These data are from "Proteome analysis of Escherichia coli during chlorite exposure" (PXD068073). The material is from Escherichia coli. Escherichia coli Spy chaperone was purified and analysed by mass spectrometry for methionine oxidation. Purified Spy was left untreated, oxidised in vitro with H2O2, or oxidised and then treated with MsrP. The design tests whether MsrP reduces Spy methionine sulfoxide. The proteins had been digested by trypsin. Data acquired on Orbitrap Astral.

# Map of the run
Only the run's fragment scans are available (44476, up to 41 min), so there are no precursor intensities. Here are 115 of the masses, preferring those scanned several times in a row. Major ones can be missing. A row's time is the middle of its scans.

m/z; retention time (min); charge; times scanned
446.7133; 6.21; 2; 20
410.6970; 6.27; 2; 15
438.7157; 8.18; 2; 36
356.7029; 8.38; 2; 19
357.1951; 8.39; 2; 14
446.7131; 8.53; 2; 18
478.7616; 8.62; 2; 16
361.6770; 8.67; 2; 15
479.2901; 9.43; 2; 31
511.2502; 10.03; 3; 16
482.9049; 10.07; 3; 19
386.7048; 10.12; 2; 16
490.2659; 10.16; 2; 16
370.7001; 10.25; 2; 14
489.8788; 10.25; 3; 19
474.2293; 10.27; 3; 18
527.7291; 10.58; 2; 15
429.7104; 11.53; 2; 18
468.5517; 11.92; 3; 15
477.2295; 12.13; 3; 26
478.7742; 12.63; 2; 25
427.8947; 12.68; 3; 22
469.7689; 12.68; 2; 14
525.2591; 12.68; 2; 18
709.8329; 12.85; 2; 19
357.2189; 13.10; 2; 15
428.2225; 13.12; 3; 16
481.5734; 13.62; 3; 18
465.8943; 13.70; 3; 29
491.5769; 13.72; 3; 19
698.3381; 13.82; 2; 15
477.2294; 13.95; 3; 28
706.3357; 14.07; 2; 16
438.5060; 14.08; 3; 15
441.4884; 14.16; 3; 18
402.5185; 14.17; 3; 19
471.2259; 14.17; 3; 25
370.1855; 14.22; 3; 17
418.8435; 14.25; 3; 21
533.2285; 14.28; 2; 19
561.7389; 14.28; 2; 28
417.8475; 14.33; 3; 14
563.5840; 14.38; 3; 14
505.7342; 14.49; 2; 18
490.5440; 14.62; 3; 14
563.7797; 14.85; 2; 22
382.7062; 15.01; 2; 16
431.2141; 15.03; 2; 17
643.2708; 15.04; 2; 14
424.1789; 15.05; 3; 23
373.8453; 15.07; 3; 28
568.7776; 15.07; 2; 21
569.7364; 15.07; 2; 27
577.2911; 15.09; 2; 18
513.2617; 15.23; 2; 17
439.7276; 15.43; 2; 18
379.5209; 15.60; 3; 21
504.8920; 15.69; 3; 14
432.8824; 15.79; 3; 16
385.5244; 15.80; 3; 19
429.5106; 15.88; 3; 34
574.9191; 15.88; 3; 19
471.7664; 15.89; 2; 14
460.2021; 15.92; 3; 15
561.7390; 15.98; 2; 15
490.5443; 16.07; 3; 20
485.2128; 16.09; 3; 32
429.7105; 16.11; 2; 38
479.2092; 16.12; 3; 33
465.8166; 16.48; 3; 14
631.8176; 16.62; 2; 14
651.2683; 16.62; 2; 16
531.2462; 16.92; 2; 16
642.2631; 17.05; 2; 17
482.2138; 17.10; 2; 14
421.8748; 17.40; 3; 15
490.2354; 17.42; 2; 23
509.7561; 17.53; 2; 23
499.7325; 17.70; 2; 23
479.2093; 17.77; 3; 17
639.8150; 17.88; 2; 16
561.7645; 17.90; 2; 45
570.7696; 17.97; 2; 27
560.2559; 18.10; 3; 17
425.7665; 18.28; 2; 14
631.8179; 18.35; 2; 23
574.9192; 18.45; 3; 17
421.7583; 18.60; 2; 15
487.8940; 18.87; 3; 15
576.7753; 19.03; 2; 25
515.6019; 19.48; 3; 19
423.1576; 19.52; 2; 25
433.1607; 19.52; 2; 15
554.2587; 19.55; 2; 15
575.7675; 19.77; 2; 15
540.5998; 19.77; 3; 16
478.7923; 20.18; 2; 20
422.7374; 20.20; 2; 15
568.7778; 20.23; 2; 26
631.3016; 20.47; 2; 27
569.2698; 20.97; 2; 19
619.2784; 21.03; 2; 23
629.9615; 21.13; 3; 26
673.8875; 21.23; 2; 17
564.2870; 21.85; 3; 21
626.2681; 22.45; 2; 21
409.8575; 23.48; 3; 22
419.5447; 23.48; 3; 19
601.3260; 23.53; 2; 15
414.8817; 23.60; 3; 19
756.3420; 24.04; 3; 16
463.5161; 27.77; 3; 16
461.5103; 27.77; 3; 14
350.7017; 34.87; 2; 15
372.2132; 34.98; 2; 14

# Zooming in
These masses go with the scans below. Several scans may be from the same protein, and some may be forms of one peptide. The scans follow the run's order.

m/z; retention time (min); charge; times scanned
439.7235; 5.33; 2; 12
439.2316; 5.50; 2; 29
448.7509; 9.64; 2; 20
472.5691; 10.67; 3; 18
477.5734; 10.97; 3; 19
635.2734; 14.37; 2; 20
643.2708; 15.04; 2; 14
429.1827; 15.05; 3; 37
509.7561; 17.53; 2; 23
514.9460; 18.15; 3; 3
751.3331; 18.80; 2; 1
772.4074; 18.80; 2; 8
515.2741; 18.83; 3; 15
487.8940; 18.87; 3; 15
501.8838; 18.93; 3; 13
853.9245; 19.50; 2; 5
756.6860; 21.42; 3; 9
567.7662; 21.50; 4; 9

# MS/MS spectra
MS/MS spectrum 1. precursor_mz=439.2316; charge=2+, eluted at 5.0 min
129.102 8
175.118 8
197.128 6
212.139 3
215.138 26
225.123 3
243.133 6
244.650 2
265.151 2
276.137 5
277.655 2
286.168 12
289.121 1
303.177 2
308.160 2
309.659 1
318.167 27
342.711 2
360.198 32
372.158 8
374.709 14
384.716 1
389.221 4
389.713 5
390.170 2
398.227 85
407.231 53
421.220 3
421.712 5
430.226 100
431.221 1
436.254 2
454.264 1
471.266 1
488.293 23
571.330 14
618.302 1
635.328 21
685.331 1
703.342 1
First choice: EIM[Oxidation]KGQR
Confidence: secure
From: Periplasmic chaperone Spy (spy, P77754)
Assigned peaks: 175.12 is y1 | 215.14 is a2 | 225.12 is b2-H2O | 243.13 is b2 | 244.65 is y4^2 | 276.14 is internal-M[Oxidation]K | 286.17 is y5-CH4SO^2 | 303.18 is y2 | 318.17 is y5^2 | 342.71 is y6-CH4SO^2 | 360.20 is y3 | 372.16 is b3-H2O | 374.71 is y6^2 | 389.22 is internal-IM[Oxidation]K | 390.17 is b3 | 407.23 is precursor-CH4SO^2 | 430.23 is precursor-H2O^2 | 454.26 is b4-CH4SO | 471.27 is y4-NH3 | 488.29 is y4 | 571.33 is y5-CH4SO | 618.30 is y5-NH3 | 635.33 is y5 | 685.33 is b6-H2O | 703.34 is b6

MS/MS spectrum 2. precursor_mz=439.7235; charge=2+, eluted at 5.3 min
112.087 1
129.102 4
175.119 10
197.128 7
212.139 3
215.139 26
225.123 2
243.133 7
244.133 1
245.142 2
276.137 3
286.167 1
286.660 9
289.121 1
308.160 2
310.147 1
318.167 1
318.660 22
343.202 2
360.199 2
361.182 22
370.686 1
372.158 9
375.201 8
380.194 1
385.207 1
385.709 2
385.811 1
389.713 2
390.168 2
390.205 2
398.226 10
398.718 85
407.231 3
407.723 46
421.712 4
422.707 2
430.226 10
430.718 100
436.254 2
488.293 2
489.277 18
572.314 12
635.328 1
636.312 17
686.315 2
Relative to scan 1, the neutral mass is about 0.98 Da heavier. The peaks in common include scan 1's b2, b3 and y1. Moved by the same mass, divided by the ion's charge: that scan's y3 to 361.18, y4 to 489.28, y4^2 to 245.14, y5 to 636.31, y5^2 to 318.66.
First choice: EIM[Oxidation]KGQ[Deamidated]R
Confidence: secure
From: Periplasmic chaperone Spy (spy, P77754)
Assigned peaks: 112.09 is Imm-R-NH3 | 175.12 is y1 | 215.14 is a2 | 225.12 is b2-H2O | 243.13 is b2 | 245.14 is y4^2 | 276.14 is internal-M[Oxidation]K | 286.66 is y5-CH4SO^2 | 310.15 is y5-NH3^2 | 318.66 is y5^2 | 343.20 is y6-CH4SO^2 | 361.18 is y3 | 372.16 is b3-H2O | 375.20 is y6^2 | 390.17 is b3 | 407.72 is precursor-CH4SO^2 | 430.72 is precursor-H2O^2 | 489.28 is y4 | 572.31 is y5-CH4SO | 636.31 is y5 | 686.32 is b6-H2O

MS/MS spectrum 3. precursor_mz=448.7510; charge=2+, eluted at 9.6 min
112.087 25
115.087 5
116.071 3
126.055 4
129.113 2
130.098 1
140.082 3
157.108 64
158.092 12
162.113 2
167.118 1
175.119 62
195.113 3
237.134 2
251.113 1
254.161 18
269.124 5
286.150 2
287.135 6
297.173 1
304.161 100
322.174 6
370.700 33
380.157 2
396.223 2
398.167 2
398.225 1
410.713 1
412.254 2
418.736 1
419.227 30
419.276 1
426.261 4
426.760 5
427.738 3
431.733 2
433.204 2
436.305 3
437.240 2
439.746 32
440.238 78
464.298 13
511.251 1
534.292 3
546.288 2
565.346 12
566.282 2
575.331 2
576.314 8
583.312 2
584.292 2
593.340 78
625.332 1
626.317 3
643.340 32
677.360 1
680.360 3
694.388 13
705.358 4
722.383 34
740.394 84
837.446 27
First choice: RPPLEER
Confidence: secure
From: Periplasmic chaperone Spy (spy, P77754)
Assigned peaks: 112.09 is Imm-R-NH3 | 129.11 is a1 | 157.11 is y1-H2O | 158.09 is y1-NH3 | 167.12 is internal-PP-CO | 175.12 is y1 | 195.11 is internal-PP | 237.13 is b2-NH3 | 254.16 is b2 | 286.15 is y2-H2O | 287.14 is y2-NH3 | 297.17 is b5^2 | 304.16 is y2 | 322.17 is y5^2 | 370.70 is y6^2 | 433.20 is y3 | 436.31 is a4 | 437.24 is internal-PPLE | 439.75 is precursor-H2O^2 | 440.24 is precursor-NH3^2 | 464.30 is b4 | 546.29 is y4 | 565.35 is a5 | 566.28 is internal-PPLEE | 575.33 is b5-H2O | 576.31 is b5-NH3 | 593.34 is b5 | 625.33 is y5-H2O | 626.32 is y5-NH3 | 643.34 is y5 | 694.39 is a6 | 705.36 is b6-NH3 | 722.38 is b6 | 740.39 is y6

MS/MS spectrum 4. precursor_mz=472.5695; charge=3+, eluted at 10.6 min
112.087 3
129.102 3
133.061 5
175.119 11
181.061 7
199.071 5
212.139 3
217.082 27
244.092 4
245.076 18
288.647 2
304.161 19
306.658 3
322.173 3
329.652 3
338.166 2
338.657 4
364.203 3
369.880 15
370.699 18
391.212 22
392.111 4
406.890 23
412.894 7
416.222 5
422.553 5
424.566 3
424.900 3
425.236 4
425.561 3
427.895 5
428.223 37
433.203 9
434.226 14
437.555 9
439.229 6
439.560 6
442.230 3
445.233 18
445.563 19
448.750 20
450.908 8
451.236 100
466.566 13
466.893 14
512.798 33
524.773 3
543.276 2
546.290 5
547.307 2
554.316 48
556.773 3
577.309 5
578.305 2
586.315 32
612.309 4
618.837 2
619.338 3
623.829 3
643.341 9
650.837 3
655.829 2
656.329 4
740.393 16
Compared with scan 3, this peptide measures about 519.20 Da heavier. The peaks in common include scan 3's y1, y2, y3, y4, y5, y5^2, y6 and y6^2. Moved by the same mass, divided by the ion's charge: that scan's b5^2 to 556.77 (b9^2 here).
First choice: DQ[Deamidated]M[Oxidation]KRPPLEER
Confidence: secure
From: Periplasmic chaperone Spy (spy, P77754)
Assigned peaks: 112.09 is Imm-R-NH3 | 175.12 is y1 | 217.08 is a2 | 245.08 is b2 | 304.16 is y2 | 322.17 is y5^2 | 329.65 is b5-H2O^2 | 338.66 is b5^2 | 370.70 is y6^2 | 391.21 is y9^3 | 392.11 is b3 | 433.20 is y3 | 434.23 is y10^3 | 448.75 is y7^2 | 451.24 is precursor-CH4SO^3 | 466.57 is precursor-H2O^3 | 466.89 is precursor-NH3^3 | 512.80 is y8^2 | 546.29 is y4 | 554.32 is y9-CH4SO^2 | 556.77 is b9^2 | 577.31 is y9-H2O^2 | 586.32 is y9^2 | 612.31 is b5-CH4SO | 618.84 is y10-CH4SO^2 | 619.34 is y10-CH4SO^2+i | 643.34 is y5 | 650.84 is y10^2 | 740.39 is y6

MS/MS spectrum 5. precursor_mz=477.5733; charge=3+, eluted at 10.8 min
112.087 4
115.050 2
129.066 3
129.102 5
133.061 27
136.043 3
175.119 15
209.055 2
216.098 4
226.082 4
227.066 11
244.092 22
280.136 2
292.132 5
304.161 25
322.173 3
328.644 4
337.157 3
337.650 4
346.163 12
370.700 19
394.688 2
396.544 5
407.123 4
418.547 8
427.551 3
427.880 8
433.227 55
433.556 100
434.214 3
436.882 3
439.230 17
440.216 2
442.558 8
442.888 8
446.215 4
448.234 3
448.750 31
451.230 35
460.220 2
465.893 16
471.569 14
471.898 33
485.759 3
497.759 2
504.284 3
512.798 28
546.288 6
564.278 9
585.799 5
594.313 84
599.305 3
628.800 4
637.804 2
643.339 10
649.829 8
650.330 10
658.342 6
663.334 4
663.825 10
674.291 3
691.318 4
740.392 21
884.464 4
Against scan 3, the neutral mass is about 534.21 Da heavier. The peaks in common include scan 3's y1, y2, y4, y5, y5^2, y6 and y6^2. Shifted by that mass, divided by the ion's charge: that scan's b5^2 to 564.28 (b9^2 here).
First choice: DQM[Dioxidation]KRPPLEER
Confidence: probable
From: Periplasmic chaperone Spy (spy, P77754)
Assigned peaks: 112.09 is Imm-R-NH3 | 175.12 is y1 | 216.10 is a2 | 226.08 is b2-H2O | 227.07 is b2-NH3 | 244.09 is b2 | 292.13 is internal-M[Dioxidation]K | 304.16 is y2 | 322.17 is y5^2 | 337.16 is b5-H2O^2 | 337.65 is b5-NH3^2 | 346.16 is b5^2 | 370.70 is y6^2 | 394.69 is b6^2 | 396.54 is y9^3 | 407.12 is b3 | 434.21 is b7-H2O^2 | 439.23 is y10^3 | 448.23 is internal-M[Dioxidation]KR | 448.75 is y7^2 | 471.57 is precursor-H2O^3 | 471.90 is precursor-NH3^3 | 504.28 is y8-NH3^2 | 512.80 is y8^2 | 546.29 is y4 | 564.28 is b9^2 | 585.80 is y9-NH3^2 | 594.31 is y9^2 | 628.80 is b10^2 | 643.34 is y5 | 649.83 is y10-NH3^2 | 650.33 is y10-NH3^2+i | 658.34 is y10^2 | 674.29 is b5-NH3 | 691.32 is b5 | 740.39 is y6

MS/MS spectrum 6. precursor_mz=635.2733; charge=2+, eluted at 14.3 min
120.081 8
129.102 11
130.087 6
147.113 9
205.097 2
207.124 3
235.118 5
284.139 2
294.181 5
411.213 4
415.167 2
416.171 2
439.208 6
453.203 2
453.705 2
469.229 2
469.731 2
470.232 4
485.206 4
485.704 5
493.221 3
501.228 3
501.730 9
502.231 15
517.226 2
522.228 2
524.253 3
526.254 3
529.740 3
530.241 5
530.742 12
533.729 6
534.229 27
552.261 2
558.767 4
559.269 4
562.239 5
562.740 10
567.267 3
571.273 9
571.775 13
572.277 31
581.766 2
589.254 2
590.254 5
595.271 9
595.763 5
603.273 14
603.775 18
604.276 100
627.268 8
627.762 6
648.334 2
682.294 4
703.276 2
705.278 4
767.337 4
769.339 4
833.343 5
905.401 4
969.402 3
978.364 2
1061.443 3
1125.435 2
First choice: FGPHQDM[Oxidation]M[Oxidation]FK
Confidence: probable
From: Periplasmic chaperone Spy (spy, P77754)
Assigned peaks: 120.08 is Imm-F | 129.10 is y1-H2O | 130.09 is y1-NH3 | 147.11 is y1 | 205.10 is b2 | 284.14 is b5^2 | 294.18 is y2 | 411.21 is a4 | 415.17 is b7^2 | 416.17 is y6^2 | 439.21 is b4 | 524.25 is y4-CH4SO | 567.27 is b5 | 603.27 is precursor-CH4SO^2 | 603.78 is precursor-CH4SO^2+i | 682.29 is b6 | 703.28 is y5 | 767.34 is y6-CH4SO

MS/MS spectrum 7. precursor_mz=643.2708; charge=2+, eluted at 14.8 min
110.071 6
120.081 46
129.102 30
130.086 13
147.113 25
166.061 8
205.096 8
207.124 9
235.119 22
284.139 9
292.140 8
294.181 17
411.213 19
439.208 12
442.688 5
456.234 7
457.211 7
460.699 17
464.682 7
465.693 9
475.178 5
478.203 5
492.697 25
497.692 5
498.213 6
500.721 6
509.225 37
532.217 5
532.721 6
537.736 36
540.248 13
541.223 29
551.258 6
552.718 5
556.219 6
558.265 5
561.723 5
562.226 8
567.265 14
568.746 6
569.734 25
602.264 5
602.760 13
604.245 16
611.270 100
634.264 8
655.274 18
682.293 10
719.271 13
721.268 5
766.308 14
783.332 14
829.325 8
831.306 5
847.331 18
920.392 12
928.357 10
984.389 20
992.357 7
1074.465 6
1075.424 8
Relative to scan 6, the neutral mass is about 16.00 Da heavier. Shared peaks include that scan's b2, b4, b5, b5^2, b6, y1 and y2. Moved by the same mass: scan 6's y5 to 719.27.
First choice: FGPHQDM[Oxidation]M[Dioxidation]FK
Confidence: probable
From: Periplasmic chaperone Spy (spy, P77754)
Assigned peaks: 110.07 is Imm-H | 120.08 is Imm-F | 129.10 is y1-H2O | 130.09 is y1-NH3 | 147.11 is y1 | 205.10 is b2 | 207.12 is internal-PH-CO | 235.12 is internal-PH | 284.14 is b5^2 | 292.14 is internal-GPH | 294.18 is y2 | 411.21 is a4 | 439.21 is b4 | 457.21 is y3 | 460.70 is y7-CH4SO^2 | 478.20 is internal-PHQD | 492.70 is y7^2 | 509.23 is y8-CH4SO^2 | 532.22 is y8-H2O^2 | 532.72 is y8-H2O^2+i | 537.74 is y9-CH4SO^2 | 540.25 is y4-CH4SO | 541.22 is y8^2 | 567.27 is b5 | 569.73 is y9^2 | 604.25 is y4 | 611.27 is precursor-CH4SO^2 | 634.26 is precursor-H2O^2 | 655.27 is y5-CH4SO | 682.29 is b6 | 719.27 is y5 | 783.33 is y6-CH4SO | 829.33 is b7 | 847.33 is y6 | 920.39 is y7-CH4SO | 928.36 is b8-CH4SO | 984.39 is y7 | 992.36 is b8 | 1074.47 is y9-CH4SO | 1075.42 is b9-CH4SO

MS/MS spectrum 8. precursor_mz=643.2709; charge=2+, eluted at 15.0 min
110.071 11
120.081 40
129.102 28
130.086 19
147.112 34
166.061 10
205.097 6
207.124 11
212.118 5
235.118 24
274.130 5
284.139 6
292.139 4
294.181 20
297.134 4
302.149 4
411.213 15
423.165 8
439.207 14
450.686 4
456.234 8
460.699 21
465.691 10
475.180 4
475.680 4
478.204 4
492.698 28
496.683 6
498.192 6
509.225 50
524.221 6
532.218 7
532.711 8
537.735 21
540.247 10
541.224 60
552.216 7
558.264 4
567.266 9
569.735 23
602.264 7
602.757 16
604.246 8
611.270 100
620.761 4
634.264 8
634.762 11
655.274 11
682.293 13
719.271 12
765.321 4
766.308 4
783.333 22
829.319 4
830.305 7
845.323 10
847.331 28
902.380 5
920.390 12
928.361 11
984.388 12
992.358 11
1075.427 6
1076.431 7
Same precursor as scan 7 and at about the same time. A modification may sit on another residue here, which would move the fragments between the two sites. Recurring here: that scan's y2, y4, y5, y6, y7, y7^2, y8^2 and y9^2.
First choice: FGPHQDM[Dioxidation]M[Oxidation]FK
Confidence: probable
From: Periplasmic chaperone Spy (spy, P77754)
Assigned peaks: 110.07 is Imm-H | 120.08 is Imm-F | 129.10 is y1-H2O | 130.09 is y1-NH3 | 147.11 is y1 | 205.10 is b2 | 207.12 is internal-PH-CO | 235.12 is internal-PH | 284.14 is b5^2 | 292.14 is internal-GPH | 294.18 is y2 | 302.15 is b3 | 411.21 is a4 | 423.17 is b7^2 | 439.21 is b4 | 460.70 is y7-CH4SO^2 | 478.20 is internal-PHQD | 492.70 is y7^2 | 496.68 is b8^2 | 509.23 is y8-CH4SO^2 | 532.22 is y8-H2O^2 | 532.71 is y8-NH3^2 | 537.74 is y9-CH4SO^2 | 540.25 is y4-CH4SO | 541.22 is y8^2 | 567.27 is b5 | 569.74 is y9^2 | 604.25 is y4 | 611.27 is precursor-CH4SO^2 | 634.26 is precursor-H2O^2 | 634.76 is precursor-NH3^2 | 655.27 is y5-CH4SO | 682.29 is b6 | 719.27 is y5 | 783.33 is y6-CH4SO | 829.32 is y6-H2O | 830.31 is y6-NH3 | 845.32 is b7 | 847.33 is y6 | 920.39 is y7-CH4SO | 928.36 is b8-CH4SO | 984.39 is y7 | 992.36 is b8 | 1075.43 is b9-CH4SO | 1076.43 is b9-CH4SO+i

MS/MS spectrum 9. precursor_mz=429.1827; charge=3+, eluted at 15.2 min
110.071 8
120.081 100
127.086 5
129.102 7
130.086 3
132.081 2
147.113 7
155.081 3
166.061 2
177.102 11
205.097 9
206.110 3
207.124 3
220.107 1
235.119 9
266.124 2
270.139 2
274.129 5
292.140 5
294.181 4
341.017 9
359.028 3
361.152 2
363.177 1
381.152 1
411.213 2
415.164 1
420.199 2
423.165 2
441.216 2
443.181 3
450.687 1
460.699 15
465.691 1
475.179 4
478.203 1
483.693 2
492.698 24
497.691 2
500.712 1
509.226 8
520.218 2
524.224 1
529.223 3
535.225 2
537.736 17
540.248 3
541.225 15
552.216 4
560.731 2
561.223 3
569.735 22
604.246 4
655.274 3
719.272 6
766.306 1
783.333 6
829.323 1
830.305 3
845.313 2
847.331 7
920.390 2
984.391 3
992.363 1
The same neutral mass as scan 7, at another charge and at about the same time. A modification may sit on another residue here, which would move the fragments between the two sites. The peaks in common include scan 7's y2, y4, y5, y6, y7, y7^2, y8^2 and y9^2.
First choice: FGPHQDM[Dioxidation]M[Oxidation]FK
Confidence: probable
From: Periplasmic chaperone Spy (spy, P77754)
Assigned peaks: 110.07 is Imm-H | 120.08 is Imm-F | 127.09 is internal-GP-CO | 129.10 is y1-H2O | 130.09 is y1-NH3 | 147.11 is y1 | 155.08 is internal-GP | 177.10 is a2 | 205.10 is b2 | 207.12 is internal-PH-CO | 220.11 is b4^2 | 235.12 is internal-PH | 266.12 is internal-HQ | 292.14 is internal-GPH | 294.18 is y2 | 361.15 is y8^3 | 363.18 is internal-PHQ | 381.15 is internal-HQD | 415.16 is y6-H2O^2 | 420.20 is internal-GPHQ | 423.17 is b7^2 | 441.22 is y3 | 460.70 is y7-CH4SO^2 | 478.20 is internal-PHQD | 483.69 is y7-H2O^2 | 492.70 is y7^2 | 509.23 is y8-CH4SO^2 | 537.74 is y9-CH4SO^2 | 540.25 is y4-CH4SO | 541.23 is y8^2 | 560.73 is y9-H2O^2 | 569.74 is y9^2 | 604.25 is y4 | 655.27 is y5-CH4SO | 719.27 is y5 | 783.33 is y6-CH4SO | 829.32 is y6-H2O | 830.31 is y6-NH3 | 847.33 is y6 | 920.39 is y7-CH4SO | 984.39 is y7 | 992.36 is b8

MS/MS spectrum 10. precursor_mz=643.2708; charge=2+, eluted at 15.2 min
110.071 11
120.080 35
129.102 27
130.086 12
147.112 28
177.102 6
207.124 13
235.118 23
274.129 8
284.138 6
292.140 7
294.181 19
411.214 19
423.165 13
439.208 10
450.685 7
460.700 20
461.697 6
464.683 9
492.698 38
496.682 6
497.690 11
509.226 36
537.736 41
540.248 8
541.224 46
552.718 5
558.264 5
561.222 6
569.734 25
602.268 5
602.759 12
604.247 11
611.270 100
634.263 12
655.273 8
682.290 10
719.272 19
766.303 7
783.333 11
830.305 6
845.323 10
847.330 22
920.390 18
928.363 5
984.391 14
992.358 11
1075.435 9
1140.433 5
Same precursor as scan 7 and at about the same time. A modification may sit on another residue here, which would move the fragments between the two sites. The peaks in common include that scan's y2, y4, y5, y6, y7, y7^2, y8^2 and y9^2.
First choice: FGPHQDM[Dioxidation]M[Oxidation]FK
Confidence: probable
From: Periplasmic chaperone Spy (spy, P77754)
Assigned peaks: 110.07 is Imm-H | 120.08 is Imm-F | 129.10 is y1-H2O | 130.09 is y1-NH3 | 147.11 is y1 | 177.10 is a2 | 207.12 is internal-PH-CO | 235.12 is internal-PH | 284.14 is b5^2 | 292.14 is internal-GPH | 294.18 is y2 | 411.21 is a4 | 423.17 is b7^2 | 439.21 is b4 | 460.70 is y7-CH4SO^2 | 492.70 is y7^2 | 496.68 is b8^2 | 509.23 is y8-CH4SO^2 | 537.74 is y9-CH4SO^2 | 540.25 is y4-CH4SO | 541.22 is y8^2 | 569.73 is y9^2 | 604.25 is y4 | 611.27 is precursor-CH4SO^2 | 634.26 is precursor-H2O^2 | 655.27 is y5-CH4SO | 682.29 is b6 | 719.27 is y5 | 783.33 is y6-CH4SO | 830.31 is y6-NH3 | 845.32 is b7 | 847.33 is y6 | 920.39 is y7-CH4SO | 928.36 is b8-CH4SO | 984.39 is y7 | 992.36 is b8

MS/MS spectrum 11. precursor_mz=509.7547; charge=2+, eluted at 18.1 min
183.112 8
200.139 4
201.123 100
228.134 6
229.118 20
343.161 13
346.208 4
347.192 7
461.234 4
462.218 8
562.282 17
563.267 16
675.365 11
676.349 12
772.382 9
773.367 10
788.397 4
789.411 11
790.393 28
First choice: DLNLTDAQ[Deamidated]K
Confidence: probable
From: Periplasmic chaperone Spy (spy, P77754)
Assigned peaks: 200.14 is internal-LN-CO | 201.12 is a2 | 228.13 is internal-LN | 229.12 is b2 | 343.16 is b3 | 347.19 is y3 | 462.22 is y4 | 563.27 is y5 | 676.35 is y6 | 772.38 is y7-H2O | 773.37 is y7-NH3 | 790.39 is y7

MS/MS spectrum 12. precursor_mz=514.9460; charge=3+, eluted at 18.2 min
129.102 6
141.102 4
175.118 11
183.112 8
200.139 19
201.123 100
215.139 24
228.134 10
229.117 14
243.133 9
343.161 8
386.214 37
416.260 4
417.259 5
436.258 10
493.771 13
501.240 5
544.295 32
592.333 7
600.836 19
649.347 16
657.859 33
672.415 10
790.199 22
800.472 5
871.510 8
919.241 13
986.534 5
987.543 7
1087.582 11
Relative to scan 11, the neutral mass is about 524.32 Da heavier. Shared peaks include scan 11's b2 and b3. Moved by the same mass: scan 11's y3 to 871.51 (y7 here), y4 to 986.53 (y8 here), y5 to 1087.58 (y9 here).
First choice: DLNLTDAQKQQIR
Confidence: secure
From: Periplasmic chaperone Spy (spy, P77754)
Assigned peaks: 175.12 is y1 | 200.14 is internal-LN-CO | 201.12 is a2 | 215.14 is internal-LT | 228.13 is internal-LN | 229.12 is b2 | 343.16 is b3 | 416.26 is y3 | 436.26 is y7^2 | 493.77 is y8^2 | 544.30 is y9^2 | 600.84 is y10^2 | 649.35 is y11-NH3^2 | 657.86 is y11^2 | 672.42 is y5 | 800.47 is y6 | 871.51 is y7 | 986.53 is y8 | 1087.58 is y9

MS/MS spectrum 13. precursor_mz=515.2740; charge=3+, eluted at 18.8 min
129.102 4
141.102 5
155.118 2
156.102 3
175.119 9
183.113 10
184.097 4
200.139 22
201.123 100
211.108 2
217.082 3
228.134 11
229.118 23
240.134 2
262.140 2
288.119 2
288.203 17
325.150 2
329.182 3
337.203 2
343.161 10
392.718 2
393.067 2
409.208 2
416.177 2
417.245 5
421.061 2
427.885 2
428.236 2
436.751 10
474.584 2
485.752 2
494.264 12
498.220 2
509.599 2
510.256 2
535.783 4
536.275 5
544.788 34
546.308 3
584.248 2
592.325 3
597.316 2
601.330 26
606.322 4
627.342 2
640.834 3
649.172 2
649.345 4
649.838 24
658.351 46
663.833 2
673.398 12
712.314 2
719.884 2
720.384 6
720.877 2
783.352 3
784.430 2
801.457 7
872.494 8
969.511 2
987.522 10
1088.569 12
Against scan 12, the neutral mass is about 0.98 Da heavier. Shared peaks include scan 12's b2, b3 and y1. Shifted by that mass, divided by the ion's charge: scan 12's y3 to 417.25, y5 to 673.40, y6 to 801.46, y7 to 872.49, y7^2 to 436.75.
First choice: DLNLTDAQKQQ[Deamidated]IR
Confidence: probable
From: Periplasmic chaperone Spy (spy, P77754)
Assigned peaks: 175.12 is y1 | 200.14 is internal-LN-CO | 201.12 is a2 | 211.11 is b2-H2O | 217.08 is internal-TD | 228.13 is internal-LN | 229.12 is b2 | 288.12 is internal-TDA | 288.20 is y2 | 325.15 is b3-H2O | 329.18 is internal-NLT | 337.20 is y5^2 | 343.16 is b3 | 392.72 is y6-NH3^2 | 416.18 is internal-TDAQ | 417.25 is y3 | 428.24 is y7-NH3^2 | 436.75 is y7^2 | 485.75 is y8-NH3^2 | 494.26 is y8^2 | 509.60 is precursor-NH3^3 | 535.78 is y9-H2O^2 | 536.28 is y9-NH3^2 | 544.79 is y9^2 | 592.33 is y10-H2O^2 | 601.33 is y10^2 | 649.35 is y11-H2O^2 | 649.84 is y11-NH3^2 | 658.35 is y11^2 | 673.40 is y5 | 784.43 is y6-NH3 | 801.46 is y6 | 872.49 is y7 | 969.51 is y8-H2O | 987.52 is y8 | 1088.57 is y9

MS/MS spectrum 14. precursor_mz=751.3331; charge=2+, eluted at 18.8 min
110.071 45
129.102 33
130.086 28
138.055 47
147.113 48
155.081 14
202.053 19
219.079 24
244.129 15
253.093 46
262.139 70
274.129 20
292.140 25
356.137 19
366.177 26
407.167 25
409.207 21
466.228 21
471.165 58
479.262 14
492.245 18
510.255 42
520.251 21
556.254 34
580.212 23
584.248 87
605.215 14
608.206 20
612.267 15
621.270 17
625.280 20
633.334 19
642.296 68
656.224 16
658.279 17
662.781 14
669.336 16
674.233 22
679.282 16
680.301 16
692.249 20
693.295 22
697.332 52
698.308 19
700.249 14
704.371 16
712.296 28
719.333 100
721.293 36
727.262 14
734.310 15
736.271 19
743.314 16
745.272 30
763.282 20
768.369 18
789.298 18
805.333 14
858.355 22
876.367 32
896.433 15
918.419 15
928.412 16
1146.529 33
First choice: AM[Oxidation]HDIIASDTFDK + a sodium ion in place of a proton (+21.982 Da) (site open)
Confidence: probable
From: Periplasmic chaperone Spy (spy, P77754)
Assigned peaks: 110.07 is Imm-H | 129.10 is y1-H2O | 130.09 is y1-NH3 | 147.11 is y1 | 155.08 is b2-CH4SO | 219.08 is b2 | 244.13 is y2-H2O | 262.14 is y2 | 292.14 is b3-CH4SO | 356.14 is b3 | 366.18 is internal-HDI | 407.17 is b4-CH4SO | 409.21 is y3 | 471.17 is b4 | 479.26 is internal-HDII | 492.25 is y4-H2O | 510.26 is y4 | 520.25 is b5-CH4SO | 556.25 is a5 | 584.25 is b5 | 633.33 is b6-CH4SO | 642.30 is y11^2 | 669.34 is a6 | 697.33 is b6 | 704.37 is b7-CH4SO | 719.33 is precursor-CH4SO^2 | 768.37 is b7 | 805.33 is y7 | 918.42 is y8 | 928.41 is b9-CH4SO | 1146.53 is y10

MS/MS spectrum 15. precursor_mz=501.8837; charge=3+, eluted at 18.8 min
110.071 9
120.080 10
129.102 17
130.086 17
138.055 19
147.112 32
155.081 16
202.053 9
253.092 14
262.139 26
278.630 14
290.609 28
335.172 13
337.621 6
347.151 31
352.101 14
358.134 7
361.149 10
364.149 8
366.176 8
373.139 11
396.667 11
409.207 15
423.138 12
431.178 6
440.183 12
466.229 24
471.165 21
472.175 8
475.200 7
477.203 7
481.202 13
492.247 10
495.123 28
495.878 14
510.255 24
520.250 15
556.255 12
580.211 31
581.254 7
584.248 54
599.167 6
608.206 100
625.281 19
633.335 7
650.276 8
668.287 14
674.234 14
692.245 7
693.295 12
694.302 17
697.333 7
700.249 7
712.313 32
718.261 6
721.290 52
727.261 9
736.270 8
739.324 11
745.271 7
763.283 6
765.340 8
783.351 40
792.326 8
Against scan 14, the neutral mass is about 1.98 Da heavier. The peaks in common include that scan's y1, y2, y3 and y4.
First choice: AM[Oxidation]HDIIASDTFDK with an aluminium ion in place of three protons (+23.958 Da) (unlocalised)
Confidence: probable
From: Periplasmic chaperone Spy (spy, P77754)
Assigned peaks: 110.07 is Imm-H | 120.08 is Imm-F | 129.10 is y1-H2O | 130.09 is y1-NH3 | 147.11 is y1 | 155.08 is b2-CH4SO | 262.14 is y2 | 361.15 is b6^2 | 364.15 is internal-DTF | 396.67 is b7^2 | 409.21 is y3 | 431.18 is b8-H2O^2 | 440.18 is b8^2 | 492.25 is y4-H2O | 495.12 is b4 | 495.88 is precursor-H2O^3 | 510.26 is y4 | 580.21 is a5 | 608.21 is b5 | 625.28 is y5 | 693.30 is a6 | 694.30 is y6-H2O | 712.31 is y6 | 721.29 is b6 | 765.34 is y7-H2O | 783.35 is y7 | 792.33 is b7

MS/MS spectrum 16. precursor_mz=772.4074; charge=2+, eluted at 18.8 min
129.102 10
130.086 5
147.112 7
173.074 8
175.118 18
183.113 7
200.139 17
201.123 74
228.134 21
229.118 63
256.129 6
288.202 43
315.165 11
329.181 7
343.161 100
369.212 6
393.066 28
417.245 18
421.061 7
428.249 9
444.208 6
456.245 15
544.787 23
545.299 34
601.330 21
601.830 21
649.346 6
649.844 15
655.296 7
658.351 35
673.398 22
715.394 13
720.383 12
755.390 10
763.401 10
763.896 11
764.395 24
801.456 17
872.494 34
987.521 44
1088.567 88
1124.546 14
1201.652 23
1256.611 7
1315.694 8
Same neutral mass as scan 13, in a different charge state and at about the same time. Shared peaks include scan 13's y5, y6, y7, y8, y9, y9^2, y10^2 and y11^2.
First choice: DLNLTDAQKQQ[Deamidated]IR
Confidence: probable
From: Periplasmic chaperone Spy (spy, P77754)
Assigned peaks: 175.12 is y1 | 200.14 is internal-LN-CO | 201.12 is a2 | 228.13 is internal-LN | 229.12 is b2 | 288.20 is y2 | 315.17 is a3 | 329.18 is internal-NLT | 343.16 is b3 | 417.25 is y3 | 428.25 is a4 | 444.21 is internal-NLTD | 456.25 is b4 | 544.79 is y9^2 | 545.30 is y4 | 601.33 is y10^2 | 601.83 is y10^2+i | 649.35 is y11-H2O^2 | 649.84 is y11-NH3^2 | 655.30 is b6-NH3 | 658.35 is y11^2 | 673.40 is y5 | 763.40 is precursor-H2O^2 | 763.90 is precursor-NH3^2 | 801.46 is y6 | 872.49 is y7 | 987.52 is y8 | 1088.57 is y9 | 1201.65 is y10 | 1256.61 is b11 | 1315.69 is y11

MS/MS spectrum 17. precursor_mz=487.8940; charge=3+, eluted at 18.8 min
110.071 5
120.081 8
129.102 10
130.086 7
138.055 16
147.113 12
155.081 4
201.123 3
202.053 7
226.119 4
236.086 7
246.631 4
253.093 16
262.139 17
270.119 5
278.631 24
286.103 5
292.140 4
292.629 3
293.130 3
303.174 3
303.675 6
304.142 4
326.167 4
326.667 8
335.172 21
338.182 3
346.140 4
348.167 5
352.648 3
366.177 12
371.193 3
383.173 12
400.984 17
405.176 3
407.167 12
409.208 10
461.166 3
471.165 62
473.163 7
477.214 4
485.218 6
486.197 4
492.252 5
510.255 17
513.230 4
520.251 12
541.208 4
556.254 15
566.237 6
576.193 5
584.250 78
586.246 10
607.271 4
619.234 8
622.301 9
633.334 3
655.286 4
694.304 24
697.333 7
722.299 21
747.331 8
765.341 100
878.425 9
Against scan 14, the neutral mass is about 39.99 Da lighter. Shared peaks include that scan's b4, b5, b6, y1, y2, y3 and y4. Shifted by that mass, divided by the ion's charge: that scan's y7 to 765.34, y8 to 878.43, y11^2 to 622.30.
First choice: AM[Oxidation]HDIIASD[Dehydrated]TFDK
Confidence: uncertain
Could also be: AM[Oxidation]HDIIAS[Dehydrated]DTFDK [outside chance]; AM[Oxidation]HDIIASDT[Dehydrated]FDK [outside chance]
The doubt is over which residue is modified.
From: Periplasmic chaperone Spy (spy, P77754)
Assigned peaks under the best match: 110.07 is Imm-H | 120.08 is Imm-F | 129.10 is y1-H2O | 130.09 is y1-NH3 | 147.11 is y1 | 155.08 is b2-CH4SO | 236.09 is b4^2 | 253.09 is internal-HD | 262.14 is y2 | 286.10 is internal-SD[Dehydrated]T | 292.14 is b3-CH4SO | 292.63 is b5^2 | 304.14 is y5^2 | 346.14 is internal-D[Dehydrated]TF | 366.18 is internal-HDI | 383.17 is y7^2 | 407.17 is b4-CH4SO | 409.21 is y3 | 461.17 is internal-D[Dehydrated]TFD | 471.17 is b4 | 510.26 is y4 | 520.25 is b5-CH4SO | 556.25 is a5 | 566.24 is b5-H2O | 584.25 is b5 | 607.27 is y5 | 622.30 is y11^2 | 633.33 is b6-CH4SO | 694.30 is y6 | 697.33 is b6 | 747.33 is y7-H2O | 765.34 is y7 | 878.43 is y8

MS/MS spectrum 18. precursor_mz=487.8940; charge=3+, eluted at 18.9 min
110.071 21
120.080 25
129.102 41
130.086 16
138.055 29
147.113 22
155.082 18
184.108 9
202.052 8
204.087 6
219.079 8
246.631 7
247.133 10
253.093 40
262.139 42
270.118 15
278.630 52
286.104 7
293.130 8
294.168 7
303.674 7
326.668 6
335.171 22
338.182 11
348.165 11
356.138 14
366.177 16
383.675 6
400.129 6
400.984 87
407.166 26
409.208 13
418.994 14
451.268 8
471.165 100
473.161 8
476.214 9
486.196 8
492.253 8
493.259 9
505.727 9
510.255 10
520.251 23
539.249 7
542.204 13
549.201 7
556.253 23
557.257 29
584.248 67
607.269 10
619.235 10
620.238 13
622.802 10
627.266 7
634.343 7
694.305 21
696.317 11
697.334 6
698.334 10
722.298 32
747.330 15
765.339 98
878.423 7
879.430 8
Compared with scan 14, this peptide measures about 39.99 Da lighter. Recurring here: scan 14's b3, b4, b5, b6, y1, y2, y3 and y4. Shifted by that mass: that scan's y7 to 765.34, y8 to 878.42.
First choice: AM[Oxidation]HDIIASD[Dehydrated]TFDK
Confidence: uncertain
Could also be: AM[Oxidation]HDIIAS[Dehydrated]DTFDK [outside chance]; AM[Oxidation]HDIIASDT[Dehydrated]FDK [outside chance]
The doubt is over which residue is modified.
From: Periplasmic chaperone Spy (spy, P77754)
Assigned peaks under the best match: 110.07 is Imm-H | 120.08 is Imm-F | 129.10 is y1-H2O | 130.09 is y1-NH3 | 147.11 is y1 | 155.08 is b2-CH4SO | 219.08 is b2 | 253.09 is internal-HD | 262.14 is y2 | 286.10 is internal-SD[Dehydrated]T | 356.14 is b3 | 366.18 is internal-HDI | 400.13 is internal-M[Oxidation]HD | 407.17 is b4-CH4SO | 409.21 is y3 | 471.17 is b4 | 510.26 is y4 | 520.25 is b5-CH4SO | 556.25 is a5 | 584.25 is b5 | 607.27 is y5 | 694.31 is y6 | 697.33 is b6 | 747.33 is y7-H2O | 765.34 is y7 | 878.42 is y8 | 879.43 is y8+i

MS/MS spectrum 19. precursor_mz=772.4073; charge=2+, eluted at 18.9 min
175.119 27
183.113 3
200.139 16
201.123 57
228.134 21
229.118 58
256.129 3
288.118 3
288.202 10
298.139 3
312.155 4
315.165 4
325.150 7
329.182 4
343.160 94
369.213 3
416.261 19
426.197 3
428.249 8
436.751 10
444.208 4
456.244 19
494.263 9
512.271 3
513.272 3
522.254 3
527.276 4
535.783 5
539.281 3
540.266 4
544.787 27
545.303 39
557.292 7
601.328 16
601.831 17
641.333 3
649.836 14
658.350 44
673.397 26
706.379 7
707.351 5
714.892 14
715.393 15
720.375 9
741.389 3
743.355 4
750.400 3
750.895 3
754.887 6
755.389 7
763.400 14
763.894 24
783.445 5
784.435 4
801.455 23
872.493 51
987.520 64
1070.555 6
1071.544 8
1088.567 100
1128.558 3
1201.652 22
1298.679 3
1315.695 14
Same neutral mass as scan 13, at another charge and at about the same time. A modification may sit on another residue here, which would move the fragments between the two sites. The peaks in common include that scan's y7, y7^2, y8, y8^2, y9, y9^2, y10^2 and y11^2.
First choice: DLNLTDAQKQ[Deamidated]QIR
Confidence: secure
From: Periplasmic chaperone Spy (spy, P77754)
Assigned peaks: 175.12 is y1 | 200.14 is internal-LN-CO | 201.12 is a2 | 228.13 is internal-LN | 229.12 is b2 | 288.12 is internal-TDA | 288.20 is y2 | 315.17 is a3 | 325.15 is b3-H2O | 329.18 is internal-NLT | 343.16 is b3 | 416.26 is y3 | 428.25 is a4 | 436.75 is y7^2 | 444.21 is internal-NLTD | 456.24 is b4 | 494.26 is y8^2 | 535.78 is y9-H2O^2 | 539.28 is b5-H2O | 540.27 is b5-NH3 | 544.79 is y9^2 | 545.30 is y4 | 557.29 is b5 | 601.33 is y10^2 | 601.83 is y10^2+i | 649.84 is y11-NH3^2 | 658.35 is y11^2 | 673.40 is y5 | 706.38 is y12-NH3^2 | 714.89 is y12^2 | 715.39 is y12^2+i | 743.36 is b7 | 763.40 is precursor-H2O^2 | 763.89 is precursor-NH3^2 | 784.44 is y6-NH3 | 801.46 is y6 | 872.49 is y7 | 987.52 is y8 | 1070.56 is y9-H2O | 1071.54 is y9-NH3 | 1088.57 is y9 | 1128.56 is b10 | 1201.65 is y10 | 1315.70 is y11

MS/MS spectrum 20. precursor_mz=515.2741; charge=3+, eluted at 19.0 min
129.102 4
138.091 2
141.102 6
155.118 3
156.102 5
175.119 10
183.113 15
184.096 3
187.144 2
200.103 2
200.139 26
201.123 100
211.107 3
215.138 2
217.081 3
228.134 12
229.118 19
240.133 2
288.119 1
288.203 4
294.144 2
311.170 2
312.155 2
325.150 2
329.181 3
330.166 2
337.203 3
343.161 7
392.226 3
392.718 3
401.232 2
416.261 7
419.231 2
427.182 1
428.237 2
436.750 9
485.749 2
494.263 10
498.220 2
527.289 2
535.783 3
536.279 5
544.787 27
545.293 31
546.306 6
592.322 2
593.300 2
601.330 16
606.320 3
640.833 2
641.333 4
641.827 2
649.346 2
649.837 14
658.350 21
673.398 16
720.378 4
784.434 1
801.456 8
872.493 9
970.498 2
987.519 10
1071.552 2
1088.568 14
Same neutral mass as scan 16, in a different charge state and at about the same time. A modification may sit on another residue here, which would move the fragments between the two sites. Shared peaks include that scan's y5, y6, y7, y8, y9, y9^2, y10^2 and y11^2.
First choice: DLNLTDAQKQ[Deamidated]QIR
Confidence: probable
From: Periplasmic chaperone Spy (spy, P77754)
Assigned peaks: 175.12 is y1 | 187.14 is internal-LT-CO | 200.10 is internal-AQ | 200.14 is internal-LN-CO | 201.12 is a2 | 211.11 is b2-H2O | 215.14 is internal-LT | 217.08 is internal-TD | 228.13 is internal-LN | 229.12 is b2 | 288.12 is internal-TDA | 288.20 is y2 | 311.17 is internal-NLT-H2O | 312.16 is internal-LTD-H2O | 325.15 is b3-H2O | 329.18 is internal-NLT | 330.17 is internal-LTD | 337.20 is y5^2 | 343.16 is b3 | 392.72 is y6-NH3^2 | 401.23 is y6^2 | 416.26 is y3 | 428.24 is y7-NH3^2 | 436.75 is y7^2 | 485.75 is y8-NH3^2 | 494.26 is y8^2 | 527.29 is y4-H2O | 535.78 is y9-H2O^2 | 536.28 is y9-NH3^2 | 544.79 is y9^2 | 545.29 is y9^2+i | 592.32 is y10-H2O^2 | 601.33 is y10^2 | 649.35 is y11-H2O^2 | 649.84 is y11-NH3^2 | 658.35 is y11^2 | 673.40 is y5 | 784.43 is y6-NH3 | 801.46 is y6 | 872.49 is y7 | 970.50 is y8-NH3 | 987.52 is y8 | 1088.57 is y9

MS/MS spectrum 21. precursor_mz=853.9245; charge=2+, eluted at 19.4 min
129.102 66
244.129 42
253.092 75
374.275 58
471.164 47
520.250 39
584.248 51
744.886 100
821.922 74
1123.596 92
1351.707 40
Against scan 14, the neutral mass is about 205.18 Da heavier. Shared peaks include scan 14's b4 and b5. Moved by the same mass, divided by the ion's charge: scan 14's y8 to 1123.60 (y10 here), y10 to 1351.71 (y12 here), y11^2 to 744.89 (y13^2 here).
First choice: AM[Oxidation]HDIIASDTFDKVK
Confidence: probable
From: Periplasmic chaperone Spy (spy, P77754)
Assigned peaks: 129.10 is y1-H2O | 244.13 is internal-DK | 253.09 is internal-HD | 374.28 is y3 | 471.16 is b4 | 520.25 is b5-CH4SO | 584.25 is b5 | 744.89 is y13^2 | 821.92 is precursor-CH4SO^2 | 1123.60 is y10 | 1351.71 is y12

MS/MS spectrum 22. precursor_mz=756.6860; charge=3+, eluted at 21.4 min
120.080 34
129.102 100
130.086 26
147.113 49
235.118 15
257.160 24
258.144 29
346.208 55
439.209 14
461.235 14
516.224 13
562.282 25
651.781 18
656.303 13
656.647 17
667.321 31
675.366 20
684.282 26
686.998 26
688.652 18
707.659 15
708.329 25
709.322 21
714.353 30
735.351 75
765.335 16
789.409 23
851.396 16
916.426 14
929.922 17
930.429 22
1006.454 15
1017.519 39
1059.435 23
First choice: FGPHQDM[Oxidation]M[Oxidation]FKDLNLTDAQK
Confidence: secure
From: Periplasmic chaperone Spy (spy, P77754)
Assigned peaks: 120.08 is Imm-F | 129.10 is y1-H2O | 130.09 is y1-NH3 | 147.11 is y1 | 257.16 is y2-H2O | 258.14 is y2-NH3 | 346.21 is y3 | 439.21 is b4 | 461.24 is y4 | 562.28 is y5 | 656.30 is y16^3 | 675.37 is y6 | 688.65 is y17^3 | 707.66 is y18^3 | 735.35 is precursor-CH4SO^3 | 765.34 is b7-CH4SO | 789.41 is y7 | 851.40 is y14^2 | 1017.52 is y9 | 1059.44 is b9-CH4SO

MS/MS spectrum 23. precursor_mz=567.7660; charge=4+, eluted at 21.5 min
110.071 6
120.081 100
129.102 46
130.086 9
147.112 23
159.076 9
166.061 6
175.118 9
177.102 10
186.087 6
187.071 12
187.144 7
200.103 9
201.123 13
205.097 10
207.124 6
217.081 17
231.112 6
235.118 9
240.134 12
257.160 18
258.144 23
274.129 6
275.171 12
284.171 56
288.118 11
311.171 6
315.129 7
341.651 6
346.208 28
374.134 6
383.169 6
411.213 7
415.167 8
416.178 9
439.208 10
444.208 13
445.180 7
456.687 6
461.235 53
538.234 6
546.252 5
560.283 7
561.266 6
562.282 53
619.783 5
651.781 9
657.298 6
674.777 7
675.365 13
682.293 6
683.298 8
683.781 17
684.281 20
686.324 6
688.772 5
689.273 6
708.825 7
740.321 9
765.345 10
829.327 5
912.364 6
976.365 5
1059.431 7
Same neutral mass as scan 22, at another charge and at about the same time. Shared peaks include scan 22's b4, y1, y3, y4, y5 and y6.
First choice: FGPHQDM[Oxidation]M[Oxidation]FKDLNLTDAQK
Confidence: secure
From: Periplasmic chaperone Spy (spy, P77754)
Assigned peaks: 110.07 is Imm-H | 120.08 is Imm-F | 129.10 is y1-H2O | 130.09 is y1-NH3 | 147.11 is y1 | 159.08 is internal-DA-CO | 177.10 is a2 | 187.07 is internal-DA | 200.10 is internal-AQ | 205.10 is b2 | 207.12 is internal-PH-CO | 217.08 is internal-TD | 235.12 is internal-PH | 257.16 is y2-H2O | 258.14 is y2-NH3 | 275.17 is y2 | 288.12 is internal-TDA | 315.13 is internal-DAQ | 341.65 is b6^2 | 346.21 is y3 | 411.21 is a4 | 415.17 is b7^2 | 416.18 is internal-TDAQ | 439.21 is b4 | 444.21 is y4-NH3 | 461.24 is y4 | 538.23 is internal-M[Oxidation]FKD | 562.28 is y5 | 674.78 is b11-H2O^2 | 675.37 is y6 | 682.29 is b6 | 683.78 is b11^2 | 684.28 is b11^2+i | 740.32 is b12^2 | 829.33 is b7 | 912.36 is b8-CH4SO | 976.37 is b8 | 1059.43 is b9-CH4SO

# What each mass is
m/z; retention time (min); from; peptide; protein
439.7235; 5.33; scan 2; EIM[Oxidation]KGQ[Deamidated]R; spy
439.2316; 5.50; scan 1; EIM[Oxidation]KGQR; spy
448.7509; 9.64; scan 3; RPPLEER; spy
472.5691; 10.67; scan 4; DQ[Deamidated]M[Oxidation]KRPPLEER; spy
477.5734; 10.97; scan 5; DQM[Dioxidation]KRPPLEER; spy
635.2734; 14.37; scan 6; FGPHQDM[Oxidation]M[Oxidation]FK; spy
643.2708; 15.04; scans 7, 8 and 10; FGPHQDM[Dioxidation]M[Oxidation]FK; spy
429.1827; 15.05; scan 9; FGPHQDM[Dioxidation]M[Oxidation]FK; spy
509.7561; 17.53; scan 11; DLNLTDAQ[Deamidated]K; spy
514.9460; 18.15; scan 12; DLNLTDAQKQQIR; spy
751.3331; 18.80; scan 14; AM[Oxidation]HDIIASDTFDK with a sodium ion in place of a proton (+21.982 Da); the site is not settled; spy
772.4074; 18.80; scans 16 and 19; DLNLTDAQKQ[Deamidated]QIR; spy
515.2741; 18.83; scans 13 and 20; DLNLTDAQKQQ[Deamidated]IR; spy
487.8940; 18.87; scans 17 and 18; AM[Oxidation]HDIIASD[Dehydrated]TFDK (site uncertain); spy
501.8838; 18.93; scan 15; AM[Oxidation]HDIIASDTFDK, carrying an aluminium ion in place of three protons (+23.958 Da) at an undetermined site; spy
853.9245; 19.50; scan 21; AM[Oxidation]HDIIASDTFDKVK; spy
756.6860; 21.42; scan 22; FGPHQDM[Oxidation]M[Oxidation]FKDLNLTDAQK; spy
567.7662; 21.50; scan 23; FGPHQDM[Oxidation]M[Oxidation]FKDLNLTDAQK; spy

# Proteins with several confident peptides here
- Scans 1, 2, 3, 4, 5, 6, 7, 8, 9, 10, 11, 12, 13, 14, 15, 16, 17, 18, 19, 20, 21, 22 and 23: 9 peptides of Periplasmic chaperone Spy (spy, P77754). These scans cover residues 44-84 and 86-100 of its 161 residues.